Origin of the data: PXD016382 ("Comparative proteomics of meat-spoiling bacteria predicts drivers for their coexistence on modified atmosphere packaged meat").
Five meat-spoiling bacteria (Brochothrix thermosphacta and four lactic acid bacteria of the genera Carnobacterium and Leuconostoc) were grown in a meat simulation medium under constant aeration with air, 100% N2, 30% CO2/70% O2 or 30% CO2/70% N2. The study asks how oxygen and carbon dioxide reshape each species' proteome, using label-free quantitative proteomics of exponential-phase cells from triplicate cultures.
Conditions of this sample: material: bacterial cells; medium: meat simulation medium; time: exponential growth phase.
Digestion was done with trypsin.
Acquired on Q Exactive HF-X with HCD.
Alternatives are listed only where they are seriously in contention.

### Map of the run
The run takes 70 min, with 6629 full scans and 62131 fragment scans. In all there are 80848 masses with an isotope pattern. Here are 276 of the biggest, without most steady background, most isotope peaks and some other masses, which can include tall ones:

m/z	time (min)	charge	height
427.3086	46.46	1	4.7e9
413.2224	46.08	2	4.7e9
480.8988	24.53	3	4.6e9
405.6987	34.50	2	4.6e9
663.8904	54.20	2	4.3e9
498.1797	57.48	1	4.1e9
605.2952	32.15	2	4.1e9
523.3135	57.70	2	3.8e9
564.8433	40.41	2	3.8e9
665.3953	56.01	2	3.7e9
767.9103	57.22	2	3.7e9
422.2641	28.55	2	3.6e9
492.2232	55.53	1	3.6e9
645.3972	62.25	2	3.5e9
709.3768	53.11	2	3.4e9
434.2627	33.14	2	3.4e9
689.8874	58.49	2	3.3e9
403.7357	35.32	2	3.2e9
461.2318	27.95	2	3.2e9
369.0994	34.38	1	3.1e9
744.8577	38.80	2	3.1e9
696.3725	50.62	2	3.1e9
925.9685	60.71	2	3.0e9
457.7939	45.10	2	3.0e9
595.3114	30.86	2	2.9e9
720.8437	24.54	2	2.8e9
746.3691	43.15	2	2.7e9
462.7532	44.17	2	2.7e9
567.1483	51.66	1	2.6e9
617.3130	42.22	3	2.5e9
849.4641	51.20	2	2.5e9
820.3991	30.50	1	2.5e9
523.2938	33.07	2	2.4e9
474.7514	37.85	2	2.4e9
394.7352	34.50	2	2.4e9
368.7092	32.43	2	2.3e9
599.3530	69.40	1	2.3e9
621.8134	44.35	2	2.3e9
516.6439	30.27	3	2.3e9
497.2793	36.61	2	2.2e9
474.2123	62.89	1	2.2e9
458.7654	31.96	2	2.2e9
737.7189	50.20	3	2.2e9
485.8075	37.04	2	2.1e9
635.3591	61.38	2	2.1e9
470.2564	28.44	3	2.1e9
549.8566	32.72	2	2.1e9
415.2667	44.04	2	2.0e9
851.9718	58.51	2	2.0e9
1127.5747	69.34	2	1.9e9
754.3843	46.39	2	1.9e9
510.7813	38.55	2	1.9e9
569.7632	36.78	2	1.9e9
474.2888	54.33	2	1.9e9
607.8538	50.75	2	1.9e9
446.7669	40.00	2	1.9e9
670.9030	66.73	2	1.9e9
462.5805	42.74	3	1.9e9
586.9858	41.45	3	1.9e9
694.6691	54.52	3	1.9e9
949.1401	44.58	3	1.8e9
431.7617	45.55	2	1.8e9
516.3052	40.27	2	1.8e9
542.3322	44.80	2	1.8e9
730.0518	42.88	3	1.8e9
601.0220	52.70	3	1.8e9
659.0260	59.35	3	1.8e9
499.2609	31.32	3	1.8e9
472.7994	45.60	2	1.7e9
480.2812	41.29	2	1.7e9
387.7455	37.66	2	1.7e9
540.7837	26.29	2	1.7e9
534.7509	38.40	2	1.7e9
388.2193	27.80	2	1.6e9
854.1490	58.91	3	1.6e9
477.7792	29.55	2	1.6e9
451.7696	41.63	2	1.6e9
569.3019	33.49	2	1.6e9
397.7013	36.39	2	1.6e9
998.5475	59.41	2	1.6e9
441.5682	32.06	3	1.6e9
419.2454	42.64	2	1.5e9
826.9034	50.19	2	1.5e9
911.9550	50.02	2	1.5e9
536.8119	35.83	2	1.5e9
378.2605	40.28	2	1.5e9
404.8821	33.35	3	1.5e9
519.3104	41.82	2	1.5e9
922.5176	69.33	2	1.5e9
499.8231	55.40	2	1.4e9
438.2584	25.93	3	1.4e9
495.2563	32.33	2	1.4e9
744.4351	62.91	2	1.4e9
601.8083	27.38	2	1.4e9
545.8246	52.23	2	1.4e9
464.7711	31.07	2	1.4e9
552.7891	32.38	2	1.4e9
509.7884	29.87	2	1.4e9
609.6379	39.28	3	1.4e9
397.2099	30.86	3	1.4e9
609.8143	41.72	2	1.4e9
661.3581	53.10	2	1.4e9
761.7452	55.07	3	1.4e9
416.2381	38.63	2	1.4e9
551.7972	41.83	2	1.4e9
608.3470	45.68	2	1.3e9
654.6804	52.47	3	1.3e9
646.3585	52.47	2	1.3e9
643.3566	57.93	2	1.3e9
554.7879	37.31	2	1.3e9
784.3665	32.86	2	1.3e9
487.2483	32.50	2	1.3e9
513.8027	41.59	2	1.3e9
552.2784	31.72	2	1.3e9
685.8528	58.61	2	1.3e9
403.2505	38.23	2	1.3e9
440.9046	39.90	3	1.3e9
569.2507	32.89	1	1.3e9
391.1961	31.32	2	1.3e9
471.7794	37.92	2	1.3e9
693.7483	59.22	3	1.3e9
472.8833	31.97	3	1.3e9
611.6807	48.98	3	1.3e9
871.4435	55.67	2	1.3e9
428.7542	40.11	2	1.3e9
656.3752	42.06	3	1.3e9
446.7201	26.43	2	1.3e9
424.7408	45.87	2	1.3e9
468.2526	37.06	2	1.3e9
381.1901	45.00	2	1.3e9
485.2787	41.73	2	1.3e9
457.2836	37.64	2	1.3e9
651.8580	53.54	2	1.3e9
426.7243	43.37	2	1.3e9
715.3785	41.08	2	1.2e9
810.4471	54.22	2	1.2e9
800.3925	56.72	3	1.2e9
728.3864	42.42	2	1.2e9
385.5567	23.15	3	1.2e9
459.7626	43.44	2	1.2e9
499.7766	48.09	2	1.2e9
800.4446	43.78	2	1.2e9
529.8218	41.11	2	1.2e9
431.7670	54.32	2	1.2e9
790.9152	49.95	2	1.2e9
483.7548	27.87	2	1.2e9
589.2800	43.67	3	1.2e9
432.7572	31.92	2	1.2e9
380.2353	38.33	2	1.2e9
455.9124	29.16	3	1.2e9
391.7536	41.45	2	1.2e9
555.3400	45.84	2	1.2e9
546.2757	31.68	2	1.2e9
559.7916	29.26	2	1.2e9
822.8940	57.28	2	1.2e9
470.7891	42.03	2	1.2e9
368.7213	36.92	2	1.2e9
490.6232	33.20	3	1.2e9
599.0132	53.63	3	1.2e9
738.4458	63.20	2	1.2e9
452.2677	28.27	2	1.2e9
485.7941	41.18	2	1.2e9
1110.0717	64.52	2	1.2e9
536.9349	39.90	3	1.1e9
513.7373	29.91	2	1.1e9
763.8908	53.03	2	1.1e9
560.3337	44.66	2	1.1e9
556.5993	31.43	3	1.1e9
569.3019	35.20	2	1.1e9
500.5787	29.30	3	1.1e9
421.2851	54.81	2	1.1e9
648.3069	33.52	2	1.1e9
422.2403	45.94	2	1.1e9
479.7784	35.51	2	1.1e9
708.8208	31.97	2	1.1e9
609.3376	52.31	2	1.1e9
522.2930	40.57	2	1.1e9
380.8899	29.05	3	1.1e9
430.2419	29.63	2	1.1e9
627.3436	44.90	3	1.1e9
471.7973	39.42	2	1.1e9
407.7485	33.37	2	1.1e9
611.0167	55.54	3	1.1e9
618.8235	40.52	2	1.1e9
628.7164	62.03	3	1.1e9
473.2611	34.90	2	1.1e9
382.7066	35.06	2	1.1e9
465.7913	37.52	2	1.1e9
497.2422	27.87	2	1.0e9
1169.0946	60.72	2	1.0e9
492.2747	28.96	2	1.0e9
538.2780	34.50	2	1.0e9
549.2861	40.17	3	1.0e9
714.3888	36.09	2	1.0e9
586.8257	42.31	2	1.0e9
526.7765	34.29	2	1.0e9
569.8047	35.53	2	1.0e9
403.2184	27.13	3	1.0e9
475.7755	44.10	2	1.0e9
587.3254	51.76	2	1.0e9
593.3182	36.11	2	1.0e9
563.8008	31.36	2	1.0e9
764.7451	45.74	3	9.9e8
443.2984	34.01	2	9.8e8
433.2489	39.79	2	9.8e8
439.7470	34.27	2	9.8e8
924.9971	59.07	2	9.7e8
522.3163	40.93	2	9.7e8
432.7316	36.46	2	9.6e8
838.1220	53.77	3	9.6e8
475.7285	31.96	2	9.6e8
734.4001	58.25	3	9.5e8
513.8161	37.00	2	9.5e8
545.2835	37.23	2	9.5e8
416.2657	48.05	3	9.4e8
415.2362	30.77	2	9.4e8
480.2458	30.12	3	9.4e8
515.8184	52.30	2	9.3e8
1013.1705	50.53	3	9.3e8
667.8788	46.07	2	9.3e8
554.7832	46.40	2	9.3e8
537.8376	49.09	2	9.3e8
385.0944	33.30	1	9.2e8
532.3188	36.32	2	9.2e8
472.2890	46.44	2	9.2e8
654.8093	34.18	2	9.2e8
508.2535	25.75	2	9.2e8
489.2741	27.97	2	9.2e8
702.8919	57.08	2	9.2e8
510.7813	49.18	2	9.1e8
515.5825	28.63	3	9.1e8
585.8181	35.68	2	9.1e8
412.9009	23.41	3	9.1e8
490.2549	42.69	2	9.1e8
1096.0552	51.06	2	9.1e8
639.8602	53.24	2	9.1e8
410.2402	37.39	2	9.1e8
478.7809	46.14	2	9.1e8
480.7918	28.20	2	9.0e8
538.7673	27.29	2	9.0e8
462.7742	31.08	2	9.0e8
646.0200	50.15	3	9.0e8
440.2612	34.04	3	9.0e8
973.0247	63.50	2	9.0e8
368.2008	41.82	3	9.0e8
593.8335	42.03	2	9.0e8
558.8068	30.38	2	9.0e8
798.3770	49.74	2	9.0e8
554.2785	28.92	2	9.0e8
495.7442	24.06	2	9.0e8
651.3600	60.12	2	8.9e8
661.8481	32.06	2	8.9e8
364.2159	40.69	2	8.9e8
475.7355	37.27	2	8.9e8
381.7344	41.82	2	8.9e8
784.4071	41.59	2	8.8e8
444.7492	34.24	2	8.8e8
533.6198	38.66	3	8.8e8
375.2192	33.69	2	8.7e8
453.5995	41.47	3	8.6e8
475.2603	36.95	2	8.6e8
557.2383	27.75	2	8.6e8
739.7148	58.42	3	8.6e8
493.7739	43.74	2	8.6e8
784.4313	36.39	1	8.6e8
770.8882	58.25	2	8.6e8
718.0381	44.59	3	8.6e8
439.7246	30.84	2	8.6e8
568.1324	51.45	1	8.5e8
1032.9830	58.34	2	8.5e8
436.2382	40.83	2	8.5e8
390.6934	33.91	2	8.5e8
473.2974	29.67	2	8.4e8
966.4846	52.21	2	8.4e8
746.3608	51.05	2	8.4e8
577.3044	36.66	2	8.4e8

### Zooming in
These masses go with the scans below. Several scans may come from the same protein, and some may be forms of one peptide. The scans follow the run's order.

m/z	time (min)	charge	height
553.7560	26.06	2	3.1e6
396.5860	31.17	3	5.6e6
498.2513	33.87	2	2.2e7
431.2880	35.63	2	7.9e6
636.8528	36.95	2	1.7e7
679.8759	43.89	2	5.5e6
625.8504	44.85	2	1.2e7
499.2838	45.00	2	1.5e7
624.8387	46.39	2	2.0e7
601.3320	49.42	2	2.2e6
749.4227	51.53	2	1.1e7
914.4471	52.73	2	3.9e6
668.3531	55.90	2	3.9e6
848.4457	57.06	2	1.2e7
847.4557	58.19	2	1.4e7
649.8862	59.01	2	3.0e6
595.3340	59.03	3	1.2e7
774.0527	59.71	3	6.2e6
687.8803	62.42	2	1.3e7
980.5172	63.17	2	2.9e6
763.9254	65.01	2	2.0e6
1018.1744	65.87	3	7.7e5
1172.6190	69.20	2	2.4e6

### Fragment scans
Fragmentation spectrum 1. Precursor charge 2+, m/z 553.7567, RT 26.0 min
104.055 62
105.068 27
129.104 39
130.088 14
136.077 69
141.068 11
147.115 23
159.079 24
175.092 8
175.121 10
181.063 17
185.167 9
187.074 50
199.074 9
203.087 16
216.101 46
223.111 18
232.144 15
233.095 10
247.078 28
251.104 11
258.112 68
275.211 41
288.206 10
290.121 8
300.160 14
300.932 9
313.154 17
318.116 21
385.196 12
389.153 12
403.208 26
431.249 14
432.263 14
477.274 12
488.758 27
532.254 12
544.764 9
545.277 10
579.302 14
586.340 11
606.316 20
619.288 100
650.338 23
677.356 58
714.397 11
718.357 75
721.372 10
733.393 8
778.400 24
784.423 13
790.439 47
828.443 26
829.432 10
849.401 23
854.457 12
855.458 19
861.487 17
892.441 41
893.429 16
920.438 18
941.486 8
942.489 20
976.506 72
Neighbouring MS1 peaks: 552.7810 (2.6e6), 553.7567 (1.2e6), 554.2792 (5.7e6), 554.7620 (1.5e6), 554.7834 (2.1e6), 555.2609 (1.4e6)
Peak annotations:
104.055	Imm-M
159.079	a2+
175.121	y1+
187.074	b2+
232.144	y2+
258.112	b3+
385.196	y4-H2O+
389.153	b4+
403.208	y4+
532.254	y5+
619.288	y6+
718.357	y7+
849.401	y8+
920.438	y9+
Hits:
- GEAMVSENGGR, probability 0.99
Source protein: TIGR00266 family protein (RAK27_00865, A0AAW9K1D8)
Further peaks fit a co-eluting peptide: SQNGAAM(ox)SIGR (2+, m/z 554.27): b2+ 216.101, y4+ 432.263, y5+ 579.302, y6+ 650.338, y7+ 721.372, y8+ 778.400, y9+ 892.441

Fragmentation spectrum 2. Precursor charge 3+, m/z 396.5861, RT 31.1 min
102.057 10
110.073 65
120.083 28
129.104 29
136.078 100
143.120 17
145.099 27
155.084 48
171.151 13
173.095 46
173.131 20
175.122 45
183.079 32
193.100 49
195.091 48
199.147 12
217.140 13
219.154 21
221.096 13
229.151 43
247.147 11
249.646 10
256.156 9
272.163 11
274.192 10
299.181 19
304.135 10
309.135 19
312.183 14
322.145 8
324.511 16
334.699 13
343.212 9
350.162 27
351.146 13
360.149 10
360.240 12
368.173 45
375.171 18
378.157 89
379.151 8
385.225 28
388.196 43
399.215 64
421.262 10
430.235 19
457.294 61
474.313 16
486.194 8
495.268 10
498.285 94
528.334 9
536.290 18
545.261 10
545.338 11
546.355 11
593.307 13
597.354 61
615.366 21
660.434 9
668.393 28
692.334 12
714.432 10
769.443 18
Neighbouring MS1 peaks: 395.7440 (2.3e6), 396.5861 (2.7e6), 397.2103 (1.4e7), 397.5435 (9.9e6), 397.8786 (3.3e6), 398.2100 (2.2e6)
Peak annotations:
120.083	Imm-F
175.122	y1+
229.151	y4++
256.156	y5-NH3++
299.181	y6-H2O++
343.212	y3-NH3+
360.240	y3+
457.294	y4+
474.313	b4+
528.334	y5+
597.354	y6-H2O+
615.366	y6+
714.432	y7+
Hits:
- KFVVVSAPGKR, probability 0.99
Source protein: Aspartokinase (RAK27_01810, A0AAW9JV98)
Further peaks fit a co-eluting peptide: EAGYTAVVSHR (3+, m/z 397.21): y2+ 312.183, y3+ 399.215, y4+ 498.285, y6+ 668.393, b7+ 692.334, y7+ 769.443

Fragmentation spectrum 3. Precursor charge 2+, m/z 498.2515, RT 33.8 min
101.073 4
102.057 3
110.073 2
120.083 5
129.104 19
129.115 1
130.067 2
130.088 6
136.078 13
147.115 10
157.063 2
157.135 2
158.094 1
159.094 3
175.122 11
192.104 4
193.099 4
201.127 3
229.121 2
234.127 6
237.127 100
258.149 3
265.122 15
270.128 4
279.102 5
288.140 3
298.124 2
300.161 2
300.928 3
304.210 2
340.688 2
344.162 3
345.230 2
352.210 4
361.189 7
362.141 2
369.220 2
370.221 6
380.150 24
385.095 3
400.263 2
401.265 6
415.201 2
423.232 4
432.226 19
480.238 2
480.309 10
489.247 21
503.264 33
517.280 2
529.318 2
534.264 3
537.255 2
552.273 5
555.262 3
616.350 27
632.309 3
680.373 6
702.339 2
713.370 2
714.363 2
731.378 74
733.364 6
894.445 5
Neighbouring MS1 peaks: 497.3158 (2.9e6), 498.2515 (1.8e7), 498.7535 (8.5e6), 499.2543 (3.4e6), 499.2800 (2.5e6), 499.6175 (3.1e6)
Peak annotations:
102.057	Imm-E
129.115	Imm-R
136.078	Imm-Y
158.094	y1-NH3+
175.122	y1+
201.127	internal-DL-CO
229.121	internal-DL
237.127	a2+
265.122	b2+
279.102	internal-YD
300.161	internal-DLA
344.162	y3-NH3+
361.189	y3+
362.141	b3-H2O+
380.150	b3+
415.201	y4-NH3+
432.226	y4+
489.247	parent-H2O++
503.264	y5+
616.350	y6+
713.370	y7-H2O+
731.378	y7+
894.445	y8+
Hits:
- TYDLAAGER, probability 0.99
Source protein: TIGR00266 family protein (RAK27_00865, A0AAW9K1D8)

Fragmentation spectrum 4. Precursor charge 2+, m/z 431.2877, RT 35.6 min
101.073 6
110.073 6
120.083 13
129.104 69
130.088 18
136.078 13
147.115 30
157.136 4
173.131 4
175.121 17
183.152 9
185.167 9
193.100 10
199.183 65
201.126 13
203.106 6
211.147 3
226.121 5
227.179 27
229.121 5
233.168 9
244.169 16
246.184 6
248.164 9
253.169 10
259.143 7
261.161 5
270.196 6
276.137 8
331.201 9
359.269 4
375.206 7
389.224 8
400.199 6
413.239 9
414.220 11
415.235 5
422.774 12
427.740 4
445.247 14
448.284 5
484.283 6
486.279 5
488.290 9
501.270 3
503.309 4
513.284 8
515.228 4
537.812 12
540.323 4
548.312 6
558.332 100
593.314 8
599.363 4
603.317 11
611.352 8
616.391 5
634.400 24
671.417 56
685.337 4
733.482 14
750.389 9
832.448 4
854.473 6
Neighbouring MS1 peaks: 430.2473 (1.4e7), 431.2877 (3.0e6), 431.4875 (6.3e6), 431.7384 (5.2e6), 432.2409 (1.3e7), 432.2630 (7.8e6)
Peak annotations:
101.073	Imm-Q
120.083	Imm-F
129.104	y1-H2O+
130.088	y1-NH3+
147.115	y1+
211.147	b2-NH3+
244.169	y4++
246.184	y2+
359.269	y3+
422.774	parent-NH3++
486.279	b4-NH3+
503.309	b4+
599.363	b5-NH3+
616.391	b5+
634.400	y5+
Hits:
- KVFQIVK, probability 0.99
Source protein: Aspartokinase (RAK27_01810, A0AAW9JV98)

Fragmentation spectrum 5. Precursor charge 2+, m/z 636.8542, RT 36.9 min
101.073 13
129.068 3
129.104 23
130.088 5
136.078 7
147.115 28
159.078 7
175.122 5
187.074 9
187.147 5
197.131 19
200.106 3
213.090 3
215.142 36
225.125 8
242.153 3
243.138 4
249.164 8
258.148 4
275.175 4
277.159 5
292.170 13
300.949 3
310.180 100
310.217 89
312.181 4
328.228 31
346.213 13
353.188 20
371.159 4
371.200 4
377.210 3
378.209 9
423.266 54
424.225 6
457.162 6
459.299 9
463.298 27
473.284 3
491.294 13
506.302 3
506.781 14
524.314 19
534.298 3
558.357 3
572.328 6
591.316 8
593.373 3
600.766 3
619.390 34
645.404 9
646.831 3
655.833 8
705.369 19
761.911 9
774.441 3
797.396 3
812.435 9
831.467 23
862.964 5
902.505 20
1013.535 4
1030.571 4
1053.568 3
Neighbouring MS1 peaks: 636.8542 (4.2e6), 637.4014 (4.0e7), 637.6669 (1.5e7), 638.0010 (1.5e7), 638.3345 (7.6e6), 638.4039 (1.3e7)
Peak annotations:
101.073	Imm-Q
129.104	y1-H2O+
130.088	y1-NH3+
147.115	y1+
215.142	a2+
225.125	b2-H2O+
243.138	b2+
258.148	y2-NH3+
275.175	y2+
346.213	y3+
353.188	b3-H2O+
371.200	b3+
424.225	b4-H2O+
459.299	y4+
506.781	y10-H2O++
572.328	y11++
645.404	y6+
774.441	y7+
831.467	y8+
902.505	y9+
1013.535	y10-NH3+
1030.571	y10+
Hits:
- ELQAGESVIAQK, probability 0.99
Source protein: TIGR00266 family protein (RAK27_00865, A0AAW9K1D8)

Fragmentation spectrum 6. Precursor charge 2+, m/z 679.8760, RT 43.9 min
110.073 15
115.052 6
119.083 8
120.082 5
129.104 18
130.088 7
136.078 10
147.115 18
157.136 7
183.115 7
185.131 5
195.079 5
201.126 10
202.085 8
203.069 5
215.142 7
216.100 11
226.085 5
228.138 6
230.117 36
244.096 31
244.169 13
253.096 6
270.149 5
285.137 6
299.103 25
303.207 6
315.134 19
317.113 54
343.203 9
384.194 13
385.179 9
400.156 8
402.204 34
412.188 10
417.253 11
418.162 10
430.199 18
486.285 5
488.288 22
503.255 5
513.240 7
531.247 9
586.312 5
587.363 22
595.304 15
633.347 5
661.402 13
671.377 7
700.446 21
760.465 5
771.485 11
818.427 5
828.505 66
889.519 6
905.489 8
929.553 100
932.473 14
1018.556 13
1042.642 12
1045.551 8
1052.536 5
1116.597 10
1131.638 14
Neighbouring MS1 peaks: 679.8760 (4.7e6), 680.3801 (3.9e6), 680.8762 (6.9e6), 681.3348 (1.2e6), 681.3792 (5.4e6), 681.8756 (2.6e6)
Peak annotations:
115.052	b2+
129.104	y1-H2O+
130.088	y1-NH3+
147.115	y1+
157.136	internal-AI-CO
185.131	internal-AI
202.085	b3+
203.069	internal-SD
215.142	internal-IT
230.117	internal-TGA
299.103	b4-H2O+
303.207	y3+
317.113	b4+
343.203	internal-ITGA
402.204	a5+
412.188	b5-H2O+
417.253	y4+
430.199	b5+
488.288	y5+
503.255	a6+
513.240	b6-H2O+
531.247	b6+
587.363	y6+
700.446	y7+
771.485	y8+
828.505	y9+
929.553	y10+
1042.642	y11+
Hits:
- GGSDITGAIVANGVK, probability 0.99
Source protein: Aspartokinase (RAK27_01810, A0AAW9JV98)

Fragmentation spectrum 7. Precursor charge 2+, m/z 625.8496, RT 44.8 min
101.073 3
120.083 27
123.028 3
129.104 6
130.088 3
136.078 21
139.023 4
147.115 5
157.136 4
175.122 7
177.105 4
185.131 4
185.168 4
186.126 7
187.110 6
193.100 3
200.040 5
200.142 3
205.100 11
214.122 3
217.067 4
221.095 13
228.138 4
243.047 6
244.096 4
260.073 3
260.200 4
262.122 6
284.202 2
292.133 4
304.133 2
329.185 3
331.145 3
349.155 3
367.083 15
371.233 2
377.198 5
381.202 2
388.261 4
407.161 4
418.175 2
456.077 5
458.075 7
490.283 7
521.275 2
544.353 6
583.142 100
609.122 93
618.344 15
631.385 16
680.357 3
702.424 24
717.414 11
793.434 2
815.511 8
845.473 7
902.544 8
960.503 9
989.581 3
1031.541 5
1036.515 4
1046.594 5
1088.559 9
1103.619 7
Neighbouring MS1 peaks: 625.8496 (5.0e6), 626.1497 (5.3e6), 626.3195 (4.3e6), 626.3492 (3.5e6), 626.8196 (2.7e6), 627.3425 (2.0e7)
Peak annotations:
101.073	Imm-Q
120.083	Imm-F
129.104	y1-H2O+
130.088	y1-NH3+
147.115	y1+
177.105	a2+
205.100	b2+
260.200	y2+
262.122	b3+
329.185	internal-LASG
331.145	b4-H2O+
349.155	b4+
371.233	y3-NH3+
388.261	y3+
418.175	b5-H2O+
544.353	y5+
631.385	y6+
702.424	y7+
815.511	y8+
902.544	y9+
989.581	y10+
1046.594	y11+
1103.619	y12+
Hits:
- FGGSSLASGVQLK, probability 0.99
Source protein: Aspartokinase (RAK27_01810, A0AAW9JV98)

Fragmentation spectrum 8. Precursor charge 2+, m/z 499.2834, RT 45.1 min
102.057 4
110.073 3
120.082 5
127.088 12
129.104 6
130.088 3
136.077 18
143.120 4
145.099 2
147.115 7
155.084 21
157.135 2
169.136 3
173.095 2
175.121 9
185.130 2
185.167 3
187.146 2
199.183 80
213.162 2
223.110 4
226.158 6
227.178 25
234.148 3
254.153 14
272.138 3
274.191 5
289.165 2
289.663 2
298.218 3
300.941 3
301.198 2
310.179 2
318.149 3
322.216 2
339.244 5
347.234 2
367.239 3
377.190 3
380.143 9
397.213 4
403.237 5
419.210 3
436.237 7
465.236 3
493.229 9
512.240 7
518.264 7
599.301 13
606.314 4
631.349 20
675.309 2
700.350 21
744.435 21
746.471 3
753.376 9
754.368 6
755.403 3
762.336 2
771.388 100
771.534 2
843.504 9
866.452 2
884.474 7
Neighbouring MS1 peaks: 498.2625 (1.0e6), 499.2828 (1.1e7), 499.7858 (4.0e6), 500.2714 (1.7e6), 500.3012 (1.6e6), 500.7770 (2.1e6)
Peak annotations:
120.082	Imm-F
136.077	Imm-Y
145.099	internal-AT-CO
155.084	internal-AT-H2O
157.135	internal-IA-CO
173.095	internal-AT
175.121	y1+
185.130	internal-IA
199.183	a2+
227.178	b2+
272.138	y2-NH3+
289.165	y2+
298.218	b3+
377.190	y6-H2O++
419.210	y3-NH3+
436.237	y3+
599.301	y4+
700.350	y5+
753.376	y6-H2O+
754.368	y6-NH3+
771.388	y6+
884.474	y7+
Hits:
- LIATYFNR, probability 0.99
Source protein: Aspartokinase (RAK27_01810, A0AAW9JV98)

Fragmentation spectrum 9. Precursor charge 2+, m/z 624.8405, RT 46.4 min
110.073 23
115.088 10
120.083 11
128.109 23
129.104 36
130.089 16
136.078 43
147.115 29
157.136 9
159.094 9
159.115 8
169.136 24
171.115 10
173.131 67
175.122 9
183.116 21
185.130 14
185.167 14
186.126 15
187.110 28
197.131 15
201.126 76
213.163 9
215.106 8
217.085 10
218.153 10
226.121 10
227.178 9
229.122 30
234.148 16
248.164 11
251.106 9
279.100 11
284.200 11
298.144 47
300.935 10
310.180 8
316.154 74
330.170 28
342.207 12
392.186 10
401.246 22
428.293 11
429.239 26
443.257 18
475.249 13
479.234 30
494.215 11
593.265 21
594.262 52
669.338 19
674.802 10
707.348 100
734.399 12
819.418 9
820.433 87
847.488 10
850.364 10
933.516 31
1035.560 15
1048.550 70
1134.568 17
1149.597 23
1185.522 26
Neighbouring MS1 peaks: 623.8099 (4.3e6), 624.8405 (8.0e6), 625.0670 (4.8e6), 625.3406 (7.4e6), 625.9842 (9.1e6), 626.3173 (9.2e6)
Peak annotations:
129.104	y1-H2O+
130.089	y1-NH3+
147.115	y1+
173.131	a2+
183.116	b2-H2O+
201.126	b2+
217.085	internal-TD
227.178	internal-LL
229.122	internal-DL
248.164	y2+
298.144	b3-H2O+
316.154	b3+
330.170	internal-TDL
342.207	internal-DLL
401.246	a4+
429.239	b4+
443.257	internal-TDLL
479.234	y4+
594.262	y5+
707.348	y6+
820.433	y7+
933.516	y8+
1048.550	y9+
1149.597	y10+
Hits:
- VTDLLIDC(cam)ATK, probability 0.99
Source protein: Aspartokinase (RAK27_01810, A0AAW9JV98)

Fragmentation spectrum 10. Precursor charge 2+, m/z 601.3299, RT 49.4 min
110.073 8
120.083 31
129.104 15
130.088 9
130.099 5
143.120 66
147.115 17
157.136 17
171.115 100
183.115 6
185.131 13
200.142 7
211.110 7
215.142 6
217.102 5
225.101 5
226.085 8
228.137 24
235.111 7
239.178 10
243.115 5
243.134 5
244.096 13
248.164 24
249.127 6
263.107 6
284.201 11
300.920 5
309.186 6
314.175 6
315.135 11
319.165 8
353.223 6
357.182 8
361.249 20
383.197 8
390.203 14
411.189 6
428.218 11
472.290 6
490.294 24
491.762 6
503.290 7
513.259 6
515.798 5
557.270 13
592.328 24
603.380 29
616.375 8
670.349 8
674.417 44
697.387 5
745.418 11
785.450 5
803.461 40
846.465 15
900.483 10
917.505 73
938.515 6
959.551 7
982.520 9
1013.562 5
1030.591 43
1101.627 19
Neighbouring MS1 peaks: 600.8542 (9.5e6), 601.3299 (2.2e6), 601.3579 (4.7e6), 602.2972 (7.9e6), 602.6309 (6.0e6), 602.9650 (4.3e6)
Peak annotations:
129.104	y1-H2O+
130.088	y1-NH3+
147.115	y1+
225.101	b2-H2O+
226.085	b2-NH3+
243.115	b2+
319.165	y3+
390.203	y4+
503.290	y5+
592.328	parent-H2O++
616.375	y6+
745.418	y7+
846.465	y8+
959.551	y9+
Hits:
- QNLTELIAGDK, probability 0.90
Source protein: Aspartokinase (RAK27_01810, A0AAW9JV98)
Further peaks fit a co-eluting peptide: VALNEALEITK (2+, m/z 600.85): b2+ 171.115, y2+ 248.164, b3+ 284.201, y3+ 361.249, y4+ 490.294, y5+ 603.380, y6+ 674.417, y7+ 803.461, y8+ 917.505, y9+ 1030.591, y10+ 1101.627

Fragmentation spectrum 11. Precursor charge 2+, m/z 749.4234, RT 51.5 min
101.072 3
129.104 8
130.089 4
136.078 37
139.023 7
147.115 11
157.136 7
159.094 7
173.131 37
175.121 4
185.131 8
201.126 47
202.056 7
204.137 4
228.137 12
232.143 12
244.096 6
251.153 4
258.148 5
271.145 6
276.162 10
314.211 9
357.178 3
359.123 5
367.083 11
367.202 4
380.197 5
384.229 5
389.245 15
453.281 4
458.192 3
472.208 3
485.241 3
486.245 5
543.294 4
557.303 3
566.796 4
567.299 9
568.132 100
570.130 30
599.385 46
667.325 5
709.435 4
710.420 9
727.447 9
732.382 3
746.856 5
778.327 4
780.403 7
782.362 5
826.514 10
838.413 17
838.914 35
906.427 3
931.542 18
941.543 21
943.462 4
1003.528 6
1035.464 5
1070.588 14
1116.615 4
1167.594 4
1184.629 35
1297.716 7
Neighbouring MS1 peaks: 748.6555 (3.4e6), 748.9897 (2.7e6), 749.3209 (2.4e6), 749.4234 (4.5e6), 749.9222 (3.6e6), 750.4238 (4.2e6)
Peak annotations:
101.072	Imm-Q
129.104	y1-H2O+
130.089	y1-NH3+
147.115	y1+
173.131	a2+
201.126	b2+
258.148	y2-H2O+
276.162	y2+
314.211	b3+
359.123	internal-NED
389.245	y3+
458.192	internal-NEDV
472.208	internal-INED
557.303	b5+
599.385	y5+
709.435	y6-H2O+
710.420	y6-NH3+
727.447	y6+
826.514	y7+
941.543	y8+
1070.588	y9+
1184.629	y10+
1297.716	y11+
Hits:
- SLINEDVQPILEK, probability 0.99
Source protein: Aspartokinase (RAK27_01810, A0AAW9JV98)

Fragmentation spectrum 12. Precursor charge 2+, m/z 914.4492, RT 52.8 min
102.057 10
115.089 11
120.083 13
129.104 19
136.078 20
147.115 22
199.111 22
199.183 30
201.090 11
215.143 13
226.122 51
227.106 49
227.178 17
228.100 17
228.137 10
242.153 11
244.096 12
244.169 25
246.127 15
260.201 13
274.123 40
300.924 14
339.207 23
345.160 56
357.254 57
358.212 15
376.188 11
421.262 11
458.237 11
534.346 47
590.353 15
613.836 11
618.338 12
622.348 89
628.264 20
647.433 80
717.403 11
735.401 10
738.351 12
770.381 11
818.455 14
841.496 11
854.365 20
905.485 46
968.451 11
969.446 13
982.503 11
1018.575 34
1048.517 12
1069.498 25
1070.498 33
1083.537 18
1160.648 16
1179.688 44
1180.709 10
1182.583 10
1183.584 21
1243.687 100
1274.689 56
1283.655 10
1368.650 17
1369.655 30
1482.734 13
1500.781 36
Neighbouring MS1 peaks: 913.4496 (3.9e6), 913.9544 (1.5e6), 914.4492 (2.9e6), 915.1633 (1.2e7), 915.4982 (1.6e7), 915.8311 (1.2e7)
Peak annotations:
102.057	Imm-E
129.104	y1-H2O+
147.115	y1+
246.127	a2+
274.123	b2+
345.160	b3+
738.351	y8+
968.451	y10+
969.446	y10+ isotope
1069.498	y11+
1070.498	y11+ isotope
1182.583	y12+
1183.584	y12+ isotope
1368.650	y14+
1369.655	y14+ isotope
Hits:
- SWALGEITTETTSGGGMK selected as M+2, probability 0.90
Source protein: TIGR00266 family protein (RAK27_00865, A0AAW9K1D8)

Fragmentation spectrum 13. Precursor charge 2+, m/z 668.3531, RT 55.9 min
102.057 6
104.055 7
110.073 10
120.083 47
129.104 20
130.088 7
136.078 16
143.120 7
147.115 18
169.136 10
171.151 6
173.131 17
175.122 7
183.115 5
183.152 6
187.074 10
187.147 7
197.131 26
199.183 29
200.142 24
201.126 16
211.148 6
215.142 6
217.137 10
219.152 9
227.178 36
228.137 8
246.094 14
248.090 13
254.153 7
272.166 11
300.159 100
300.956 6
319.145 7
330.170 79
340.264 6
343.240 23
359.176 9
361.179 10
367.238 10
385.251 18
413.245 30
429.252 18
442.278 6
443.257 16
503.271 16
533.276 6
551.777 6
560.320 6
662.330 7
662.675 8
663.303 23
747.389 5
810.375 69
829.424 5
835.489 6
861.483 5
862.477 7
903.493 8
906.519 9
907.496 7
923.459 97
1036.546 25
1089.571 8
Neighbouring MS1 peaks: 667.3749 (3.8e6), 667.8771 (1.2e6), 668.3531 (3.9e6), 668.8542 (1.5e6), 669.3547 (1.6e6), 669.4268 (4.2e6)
Peak annotations:
120.083	Imm-F
129.104	y1-H2O+
130.088	y1-NH3+
147.115	y1+
169.136	internal-PV-CO
187.074	b2+
197.131	internal-PV
199.183	internal-LI-CO
227.178	internal-LI
272.166	a3+
300.159	b3+
340.264	internal-LII
343.240	y3+
385.251	a4+
413.245	b4+
503.271	y4+
663.303	y5+
810.375	y6+
923.459	y7+
1036.546	y8+
Hits:
- ADLIIFC(cam)C(cam)PVK, probability 0.99
Source protein: Prephenate dehydrogenase (RAK27_03170, A0AAW9JZR2)

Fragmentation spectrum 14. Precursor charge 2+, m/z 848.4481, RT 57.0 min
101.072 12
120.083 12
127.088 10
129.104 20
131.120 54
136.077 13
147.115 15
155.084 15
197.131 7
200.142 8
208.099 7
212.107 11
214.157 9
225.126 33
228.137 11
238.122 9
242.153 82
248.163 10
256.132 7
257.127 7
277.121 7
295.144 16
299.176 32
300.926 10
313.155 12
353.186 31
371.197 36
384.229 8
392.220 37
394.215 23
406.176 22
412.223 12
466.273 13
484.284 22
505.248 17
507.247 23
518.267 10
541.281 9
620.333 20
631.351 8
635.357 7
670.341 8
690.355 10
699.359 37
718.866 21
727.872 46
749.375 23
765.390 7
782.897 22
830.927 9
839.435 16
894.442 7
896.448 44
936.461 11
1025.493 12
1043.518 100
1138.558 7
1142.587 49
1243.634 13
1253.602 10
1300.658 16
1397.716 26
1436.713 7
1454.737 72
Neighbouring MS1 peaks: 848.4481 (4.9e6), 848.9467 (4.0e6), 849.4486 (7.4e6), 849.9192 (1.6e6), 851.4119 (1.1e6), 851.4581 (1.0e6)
Peak annotations:
101.072	Imm-Q
120.083	Imm-F
127.088	internal-GP-CO
129.104	y1-H2O+
147.115	y1+
155.084	internal-GP
212.107	internal-GPG
214.157	a2+
225.126	b2-NH3+
238.122	internal-PGT-H2O
242.153	b2+
248.163	y2+
256.132	internal-PGT
277.121	internal-FE
299.176	b3+
313.155	internal-GPGT
392.220	y4+
394.215	internal-VFF
507.247	y5+
620.333	y6+
635.357	b7-H2O+
690.355	y13-H2O++
699.359	y13++
718.866	y14-H2O++
727.872	y14++
749.375	y7+
782.897	y15-H2O++
839.435	parent-H2O++
896.448	y8+
1043.518	y9+
1142.587	y10+
1243.634	y11+
1300.658	y12+
1397.716	y13+
1436.713	y14-H2O+
1454.737	y14+
Hits:
- LQGPGTVFFEIDGSTK, probability 0.99
Source protein: TIGR00266 family protein (RAK27_00865, A0AAW9K1D8)

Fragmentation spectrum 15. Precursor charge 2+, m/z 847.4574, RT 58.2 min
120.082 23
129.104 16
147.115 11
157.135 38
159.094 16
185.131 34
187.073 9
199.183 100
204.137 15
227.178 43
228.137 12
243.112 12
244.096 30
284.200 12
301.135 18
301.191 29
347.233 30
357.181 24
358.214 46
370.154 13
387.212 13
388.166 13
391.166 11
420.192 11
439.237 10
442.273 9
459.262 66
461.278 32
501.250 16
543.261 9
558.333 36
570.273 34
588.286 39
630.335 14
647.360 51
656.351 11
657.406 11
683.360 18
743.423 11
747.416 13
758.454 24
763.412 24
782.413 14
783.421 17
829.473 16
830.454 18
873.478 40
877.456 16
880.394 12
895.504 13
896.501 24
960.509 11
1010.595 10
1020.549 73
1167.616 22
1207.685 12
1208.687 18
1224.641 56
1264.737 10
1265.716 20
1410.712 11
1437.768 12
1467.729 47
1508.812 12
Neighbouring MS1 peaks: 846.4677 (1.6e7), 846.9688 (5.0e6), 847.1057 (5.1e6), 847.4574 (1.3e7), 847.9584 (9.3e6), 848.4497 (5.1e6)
Peak annotations:
120.082	Imm-F
129.104	y1-H2O+
147.115	y1+
187.073	internal-GE
199.183	a2+
204.137	y2+
227.178	b2+
228.137	internal-LGG
244.096	internal-GGE
284.200	b3+
301.191	y3+
357.181	internal-LGGE
358.214	y4+
391.166	internal-GEGF
459.262	y5+
558.333	y6+
656.351	b7-H2O+
657.406	y7+
758.454	y8+
873.478	y9+
1020.549	y10+
1167.616	y11+
1224.641	y12+
1410.712	y14+
1467.729	y15+
Hits:
- LLGGEGFFDTVVTGPGK, probability 0.99
Source protein: TIGR00266 family protein (RAK27_00865, A0AAW9K1D8)

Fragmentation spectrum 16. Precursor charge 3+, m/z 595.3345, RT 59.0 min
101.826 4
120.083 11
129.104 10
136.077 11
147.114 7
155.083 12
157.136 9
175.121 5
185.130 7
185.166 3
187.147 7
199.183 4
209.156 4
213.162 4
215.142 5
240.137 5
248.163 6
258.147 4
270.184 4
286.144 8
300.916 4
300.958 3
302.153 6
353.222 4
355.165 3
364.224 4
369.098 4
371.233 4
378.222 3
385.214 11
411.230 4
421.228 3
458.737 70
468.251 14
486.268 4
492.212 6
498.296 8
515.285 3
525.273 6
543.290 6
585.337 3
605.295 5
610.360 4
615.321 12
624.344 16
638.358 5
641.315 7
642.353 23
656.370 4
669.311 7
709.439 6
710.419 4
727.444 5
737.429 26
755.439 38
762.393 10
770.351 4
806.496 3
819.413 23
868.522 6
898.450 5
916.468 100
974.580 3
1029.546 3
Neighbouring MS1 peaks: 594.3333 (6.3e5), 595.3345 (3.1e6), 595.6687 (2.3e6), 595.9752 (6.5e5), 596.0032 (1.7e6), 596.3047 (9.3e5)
Peak annotations:
120.083	Imm-F
129.104	y1-H2O+
136.077	Imm-Y
147.114	y1+
155.083	internal-PG
185.166	internal-IV-CO
213.162	internal-IV
240.137	b2-H2O+
248.163	y2+
258.147	b2+
270.184	internal-GIV
286.144	internal-DGI
302.153	internal-PGF
355.165	b3-H2O+
378.222	b7++
385.214	internal-DGIV
411.230	y3+
458.737	y8++
468.251	y4+
515.285	y9++
525.273	b5-H2O+
585.337	b11++
615.321	y5+
624.344	b6-H2O+
642.353	b6+
669.311	internal-PGFFGY
727.444	a7+
737.429	b7-H2O+
755.439	b7+
762.393	y6+
819.413	y7+
868.522	b8+
898.450	y8-H2O+
916.468	y8+
1029.546	y9+
Hits:
- EKDGIVIIPGFFGYTK, probability 0.99
Source protein: Aspartokinase (RAK27_01810, A0AAW9JV98)

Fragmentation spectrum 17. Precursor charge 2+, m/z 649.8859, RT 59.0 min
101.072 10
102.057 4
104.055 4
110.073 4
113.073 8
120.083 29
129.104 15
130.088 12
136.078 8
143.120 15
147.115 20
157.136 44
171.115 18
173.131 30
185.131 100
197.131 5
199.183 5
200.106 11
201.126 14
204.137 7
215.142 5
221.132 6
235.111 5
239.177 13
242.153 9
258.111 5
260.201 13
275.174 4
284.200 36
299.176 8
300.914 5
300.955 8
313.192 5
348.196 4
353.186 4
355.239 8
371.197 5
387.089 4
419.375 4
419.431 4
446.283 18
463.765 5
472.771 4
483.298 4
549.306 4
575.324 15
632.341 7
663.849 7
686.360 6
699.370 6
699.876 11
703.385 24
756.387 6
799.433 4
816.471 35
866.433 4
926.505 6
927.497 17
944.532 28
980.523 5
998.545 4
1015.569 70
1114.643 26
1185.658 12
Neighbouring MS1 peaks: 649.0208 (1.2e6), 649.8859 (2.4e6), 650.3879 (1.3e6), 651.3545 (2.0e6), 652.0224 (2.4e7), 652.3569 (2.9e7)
Peak annotations:
101.072	Imm-Q
102.057	Imm-E
129.104	y1-H2O+
130.088	y1-NH3+
143.120	internal-AV-CO
147.115	y1+
157.136	a2+
171.115	internal-AV
185.131	b2+
200.106	internal-AQ
242.153	internal-QL
258.111	internal-QE
260.201	y2+
284.200	b3+
299.176	internal-VAQ
313.192	internal-AQL
353.186	internal-LQE-H2O
355.239	b4+
371.197	internal-LQE
446.283	y3+
463.765	y7-H2O++
472.771	y7++
483.298	b5+
549.306	y9-NH3++
575.324	y4+
686.360	y5-NH3+
703.385	y5+
816.471	y6+
927.497	y7-NH3+
944.532	y7+
998.545	y8-NH3+
1015.569	y8+
1114.643	y9+
Hits:
- LAVAQLQEWLK, probability 0.99
Source protein: Prephenate dehydrogenase (RAK27_03170, A0AAW9JZR2)

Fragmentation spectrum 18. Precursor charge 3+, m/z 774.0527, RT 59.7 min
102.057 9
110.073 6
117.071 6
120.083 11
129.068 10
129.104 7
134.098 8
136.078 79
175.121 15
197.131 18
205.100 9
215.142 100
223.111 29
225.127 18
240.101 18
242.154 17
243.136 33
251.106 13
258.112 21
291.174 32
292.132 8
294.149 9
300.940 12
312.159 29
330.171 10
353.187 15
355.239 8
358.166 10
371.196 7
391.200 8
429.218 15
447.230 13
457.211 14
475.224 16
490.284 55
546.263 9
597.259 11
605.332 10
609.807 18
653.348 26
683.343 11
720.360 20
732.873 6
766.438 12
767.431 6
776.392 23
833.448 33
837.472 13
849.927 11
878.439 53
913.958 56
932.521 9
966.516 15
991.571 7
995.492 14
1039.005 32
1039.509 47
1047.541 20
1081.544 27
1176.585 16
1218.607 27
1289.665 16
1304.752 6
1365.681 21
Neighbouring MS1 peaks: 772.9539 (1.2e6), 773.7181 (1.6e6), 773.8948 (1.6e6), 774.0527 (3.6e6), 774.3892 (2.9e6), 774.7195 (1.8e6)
Peak annotations:
102.057	a1+
110.073	Imm-H
120.083	Imm-F
129.068	internal-AG
136.078	Imm-Y
175.121	y1+
205.100	internal-GF
215.142	a2+
223.111	internal-SY-CO
225.127	b2-H2O+
243.136	b2+
251.106	internal-SY
292.132	internal-YAG
312.159	b3-H2O+
330.171	b3+
391.200	internal-GFSV
475.224	b4-H2O+
490.284	y4+
546.263	b5-H2O+
609.807	y10++
653.348	y5+
683.343	y11++
732.873	y12++
766.438	y6+
776.392	y13++
837.472	y7+
849.927	y14++
878.439	y15++
913.958	y16++
966.516	y8+
995.492	y17++
1039.005	y18++
1039.509	y18++ isotope
1081.544	y9+
1218.607	y10+
1365.681	y11+
Hits:
- ELSYAGFSVFHDEALYPAFR selected as M+1, probability 0.99
Source protein: Aspartokinase (RAK27_01810, A0AAW9JV98)

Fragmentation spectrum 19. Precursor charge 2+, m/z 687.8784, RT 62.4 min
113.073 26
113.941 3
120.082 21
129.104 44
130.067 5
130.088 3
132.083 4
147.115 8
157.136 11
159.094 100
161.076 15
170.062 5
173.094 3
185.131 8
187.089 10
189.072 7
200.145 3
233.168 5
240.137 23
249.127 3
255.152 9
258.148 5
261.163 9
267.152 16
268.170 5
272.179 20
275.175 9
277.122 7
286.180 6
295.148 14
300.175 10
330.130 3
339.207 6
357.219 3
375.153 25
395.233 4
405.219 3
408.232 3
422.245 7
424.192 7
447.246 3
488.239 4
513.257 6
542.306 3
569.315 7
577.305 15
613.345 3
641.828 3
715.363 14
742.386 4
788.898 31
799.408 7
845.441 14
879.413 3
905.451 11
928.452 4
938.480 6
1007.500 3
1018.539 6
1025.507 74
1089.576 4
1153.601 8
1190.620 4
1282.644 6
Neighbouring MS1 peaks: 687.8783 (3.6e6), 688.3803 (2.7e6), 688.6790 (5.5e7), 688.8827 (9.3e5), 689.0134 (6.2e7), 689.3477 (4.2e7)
Peak annotations:
120.082	Imm-F
129.104	y1-H2O+
130.088	y1-NH3+
147.115	y1+
157.136	a2+
185.131	b2+
268.170	b3-H2O+
286.180	b3+
339.207	b4-H2O+
357.219	b4+
395.233	y3+
542.306	y4+
613.345	y5+
742.386	y6+
905.451	y7+
1018.539	y8+
1089.576	y9+
1190.620	y10+
Hits:
- ALTALYEAFFTK, probability 0.99
Source protein: Aspartokinase (RAK27_01810, A0AAW9JV98)
Further peaks fit a co-eluting peptide: GMWLFFEKPETEFFGAK (3+, m/z 688.68): b2+ 189.072, y3+ 275.175, b3+ 375.153, y4+ 422.245, b4+ 488.239, y5+ 569.315, y7+ 799.408, y8+ 928.452, y9+ 1025.507, y10+ 1153.601, y11+ 1282.644

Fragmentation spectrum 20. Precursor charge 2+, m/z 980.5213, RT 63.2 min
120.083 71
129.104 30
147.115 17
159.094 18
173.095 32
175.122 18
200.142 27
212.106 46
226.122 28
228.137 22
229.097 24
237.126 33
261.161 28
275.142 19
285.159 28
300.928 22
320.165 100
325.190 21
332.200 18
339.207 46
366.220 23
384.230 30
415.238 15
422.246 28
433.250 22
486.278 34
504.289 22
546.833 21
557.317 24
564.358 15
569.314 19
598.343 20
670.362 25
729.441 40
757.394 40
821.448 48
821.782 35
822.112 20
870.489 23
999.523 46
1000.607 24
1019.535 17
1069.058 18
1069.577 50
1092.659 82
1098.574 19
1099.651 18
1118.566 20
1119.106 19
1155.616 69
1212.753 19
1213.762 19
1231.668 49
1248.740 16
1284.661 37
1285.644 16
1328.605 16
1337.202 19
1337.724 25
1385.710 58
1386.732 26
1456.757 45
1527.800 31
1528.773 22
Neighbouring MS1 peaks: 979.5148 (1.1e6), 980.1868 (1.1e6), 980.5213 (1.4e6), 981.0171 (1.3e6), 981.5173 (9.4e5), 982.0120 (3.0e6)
Peak annotations:
120.083	Imm-F
129.104	y1-H2O+
147.115	y1+
173.095	b2+
320.165	b3+
332.200	internal-AFL
415.238	b4-H2O+
422.246	y3+
433.250	b4+
486.278	b5-H2O+
504.289	b5+
557.317	b6-H2O+
569.314	y4+
670.362	y5+
757.394	y6+
870.489	y7+
999.523	y8+
1155.616	y10+
1284.661	y11+
1385.710	y12+
1456.757	y13+
1527.800	y14+
Hits:
- TAFLAATEGVELSTFFQK, probability 0.99
Source protein: TIGR00266 family protein (RAK27_00865, A0AAW9K1D8)

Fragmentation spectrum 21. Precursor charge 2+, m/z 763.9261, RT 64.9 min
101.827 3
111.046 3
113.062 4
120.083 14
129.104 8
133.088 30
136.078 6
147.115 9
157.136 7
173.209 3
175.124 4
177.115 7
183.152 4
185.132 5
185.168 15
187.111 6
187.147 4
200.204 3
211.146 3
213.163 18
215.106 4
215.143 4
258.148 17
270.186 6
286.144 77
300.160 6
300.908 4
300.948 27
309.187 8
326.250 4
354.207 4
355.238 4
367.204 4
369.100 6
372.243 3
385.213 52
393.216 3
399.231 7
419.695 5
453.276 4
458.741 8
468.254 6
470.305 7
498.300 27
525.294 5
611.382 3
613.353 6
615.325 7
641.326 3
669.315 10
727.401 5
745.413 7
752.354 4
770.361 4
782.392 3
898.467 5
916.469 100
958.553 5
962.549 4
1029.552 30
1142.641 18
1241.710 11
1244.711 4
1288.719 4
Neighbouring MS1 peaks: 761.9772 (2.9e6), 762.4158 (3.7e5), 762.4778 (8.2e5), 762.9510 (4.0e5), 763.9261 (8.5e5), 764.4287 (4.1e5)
Relative to scan 16, this peptide measures about 257.14 Da lighter. Recurring here: scan 16's y1+, y4+, y5+, y8+, y8++ and y9+. Shifted by that mass: scan 16's b6+ to 385.213 (b4+ here), b7+ to 498.300 (b5+ here), b8+ to 611.382 (b6+ here).
Peak annotations:
120.083	Imm-F
129.104	y1-H2O+
136.078	Imm-Y
147.115	y1+
183.152	internal-IP-CO
185.168	internal-IV-CO
211.146	internal-IP
213.163	internal-IV
258.148	a3+
270.186	internal-GIV
286.144	b3+
326.250	internal-IVI
367.204	b4-H2O+
385.213	b4+
393.216	y3-H2O+
458.741	y8++
468.254	y4+
470.305	a5+
498.300	b5+
611.382	b6+
615.325	y5+
669.315	internal-PGFFGY
898.467	y8-H2O+
916.469	y8+
1029.552	y9+
1142.641	y10+
1241.710	y11+
Hits:
- DGIVIIPGFFGYTK, probability 0.99
Source protein: Aspartokinase (RAK27_01810, A0AAW9JV98)

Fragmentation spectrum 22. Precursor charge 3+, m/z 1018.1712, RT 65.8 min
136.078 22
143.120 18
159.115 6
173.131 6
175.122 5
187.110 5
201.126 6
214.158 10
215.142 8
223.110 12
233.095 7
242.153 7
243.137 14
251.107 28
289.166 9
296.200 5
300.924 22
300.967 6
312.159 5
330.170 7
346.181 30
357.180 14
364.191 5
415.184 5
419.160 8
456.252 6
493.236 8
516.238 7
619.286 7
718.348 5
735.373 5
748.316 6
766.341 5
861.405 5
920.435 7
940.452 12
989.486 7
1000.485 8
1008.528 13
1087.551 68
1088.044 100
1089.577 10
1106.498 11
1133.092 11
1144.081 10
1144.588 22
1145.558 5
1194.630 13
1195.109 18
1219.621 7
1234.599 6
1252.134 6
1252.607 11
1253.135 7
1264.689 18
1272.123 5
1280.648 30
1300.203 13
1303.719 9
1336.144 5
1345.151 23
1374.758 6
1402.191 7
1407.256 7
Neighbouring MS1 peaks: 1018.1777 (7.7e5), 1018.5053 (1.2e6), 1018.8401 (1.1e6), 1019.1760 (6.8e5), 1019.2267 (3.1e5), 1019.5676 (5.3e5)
Compared with scan 1, this peptide measures about 1945.99 Da heavier. Shared peaks include scan 1's y1+, y6+, y7+ and y9+.
Peak annotations:
136.078	Imm-Y
159.115	internal-VS-CO
173.131	internal-SI-CO
175.122	y1+
187.110	internal-VS
201.126	internal-SI
215.142	internal-TL
223.110	a2+
233.095	b2-H2O+
243.137	internal-IE
251.107	b2+
289.166	y3+
296.200	internal-PVV
312.159	internal-SIE-H2O
330.170	internal-SIE
346.181	b3-H2O+
364.191	b3+
493.236	b4+
516.238	y10-H2O++
619.286	y6+
718.348	y7+
748.316	b7-H2O+
766.341	b7+
861.405	b8-H2O+
920.435	y9+
989.486	y18++
1087.551	y20++
1088.044	y20++ isotope
1106.498	y11+
1144.081	y21++
1144.588	y21++ isotope
1194.630	y22++
1234.599	y12+
1252.134	y23++
1252.607	b23-NH3++
1272.123	y24-NH3++
1280.648	y24++
1336.144	y25-H2O++
1345.151	y25++
1402.191	b26-H2O++
Hits:
- YSIEGDTLPVVIC(cam)ELEKGEAMVSENGGR, probability 0.99
Source protein: TIGR00266 family protein (RAK27_00865, A0AAW9K1D8)

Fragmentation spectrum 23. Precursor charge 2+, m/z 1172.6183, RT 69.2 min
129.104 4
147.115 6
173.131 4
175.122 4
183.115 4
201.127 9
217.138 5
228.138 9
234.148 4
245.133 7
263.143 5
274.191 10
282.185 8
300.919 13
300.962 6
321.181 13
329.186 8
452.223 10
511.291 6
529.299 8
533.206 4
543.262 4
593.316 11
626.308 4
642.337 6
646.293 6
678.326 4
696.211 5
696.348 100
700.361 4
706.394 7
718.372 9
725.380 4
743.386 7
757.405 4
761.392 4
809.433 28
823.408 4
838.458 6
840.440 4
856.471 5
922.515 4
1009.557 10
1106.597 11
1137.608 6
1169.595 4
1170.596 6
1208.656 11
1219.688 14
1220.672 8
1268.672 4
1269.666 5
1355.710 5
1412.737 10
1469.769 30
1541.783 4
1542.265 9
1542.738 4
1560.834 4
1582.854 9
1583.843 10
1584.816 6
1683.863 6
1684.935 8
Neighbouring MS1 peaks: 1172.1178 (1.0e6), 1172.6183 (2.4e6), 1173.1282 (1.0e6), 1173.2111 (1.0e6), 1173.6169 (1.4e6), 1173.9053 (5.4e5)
Peak annotations:
129.104	y1-H2O+
147.115	y1+
173.131	a2+
183.115	b2-H2O+
201.127	b2+
217.138	internal-PF-CO
228.138	internal-VQ
234.148	y2+
245.133	internal-PF
282.185	b3-H2O+
321.181	y3+
329.186	internal-TVQ
452.223	y4+
511.291	b5-H2O+
529.299	b5+
642.337	b6-H2O+
678.326	y6-H2O+
696.348	y6+
743.386	b7-H2O+
761.392	b7+
809.433	y7+
856.471	b8-H2O+
922.515	y8+
1009.557	y9+
1137.608	y10+
1208.656	y11+
1355.710	y12+
1412.737	y13+
1469.769	y14+
1582.854	y15+
1683.863	y16+
Hits:
- VTVQTMTLGGFAQSILPFMSSK selected as M+1, probability 0.99
Source protein: TIGR00266 family protein (RAK27_00865, A0AAW9K1D8)

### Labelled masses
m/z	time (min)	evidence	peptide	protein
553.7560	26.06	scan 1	GEAMVSENGGR	TIGR00266 family protein (A0AAW9K1D8)
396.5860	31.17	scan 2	KFVVVSAPGKR	Aspartokinase (A0AAW9JV98)
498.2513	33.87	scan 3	TYDLAAGER	TIGR00266 family protein (A0AAW9K1D8)
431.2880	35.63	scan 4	KVFQIVK	Aspartokinase (A0AAW9JV98)
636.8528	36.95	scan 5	ELQAGESVIAQK	TIGR00266 family protein (A0AAW9K1D8)
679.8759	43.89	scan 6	GGSDITGAIVANGVK	Aspartokinase (A0AAW9JV98)
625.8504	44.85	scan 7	FGGSSLASGVQLK	Aspartokinase (A0AAW9JV98)
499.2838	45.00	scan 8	LIATYFNR	Aspartokinase (A0AAW9JV98)
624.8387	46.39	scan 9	VTDLLIDC(cam)ATK	Aspartokinase (A0AAW9JV98)
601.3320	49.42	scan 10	QNLTELIAGDK	Aspartokinase (A0AAW9JV98)
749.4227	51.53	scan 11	SLINEDVQPILEK	Aspartokinase (A0AAW9JV98)
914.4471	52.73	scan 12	SWALGEITTETTSGGGMK selected as M+2	TIGR00266 family protein (A0AAW9K1D8)
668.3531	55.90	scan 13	ADLIIFC(cam)C(cam)PVK	Prephenate dehydrogenase (A0AAW9JZR2)
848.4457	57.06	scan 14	LQGPGTVFFEIDGSTK	TIGR00266 family protein (A0AAW9K1D8)
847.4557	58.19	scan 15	LLGGEGFFDTVVTGPGK	TIGR00266 family protein (A0AAW9K1D8)
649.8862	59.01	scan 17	LAVAQLQEWLK	Prephenate dehydrogenase (A0AAW9JZR2)
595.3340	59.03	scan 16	EKDGIVIIPGFFGYTK	Aspartokinase (A0AAW9JV98)
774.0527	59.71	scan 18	ELSYAGFSVFHDEALYPAFR selected as M+1	Aspartokinase (A0AAW9JV98)
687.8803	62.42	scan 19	ALTALYEAFFTK	Aspartokinase (A0AAW9JV98)
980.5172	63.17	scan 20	TAFLAATEGVELSTFFQK	TIGR00266 family protein (A0AAW9K1D8)
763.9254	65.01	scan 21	DGIVIIPGFFGYTK	Aspartokinase (A0AAW9JV98)
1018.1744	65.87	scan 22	YSIEGDTLPVVIC(cam)ELEKGEAMVSENGGR	TIGR00266 family protein (A0AAW9K1D8)
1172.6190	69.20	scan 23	VTVQTMTLGGFAQSILPFMSSK selected as M+1	TIGR00266 family protein (A0AAW9K1D8)

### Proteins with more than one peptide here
- Scans 1, 3, 5, 12, 14, 15, 20, 22 and 23: 9 peptides of TIGR00266 family protein (RAK27_00865, A0AAW9K1D8). These scans cover residues 3-48, 87-116, 133-157 and 186-224 of its 224 residues.
- Scans 2, 4, 6, 7, 8, 9, 10, 11, 16, 18, 19 and 21: 12 peptides of Aspartokinase (RAK27_01810, A0AAW9JV98). These scans cover residues 6-25, 31-41, 48-71, 95-105, 126-133, 172-187, 197-211, 248-267 and 439-450 of its 450 residues.
- Scans 13 and 17: 2 peptides of Prephenate dehydrogenase (RAK27_03170, A0AAW9JZR2). These scans cover residues 64-74 and 158-168 of its 370 residues.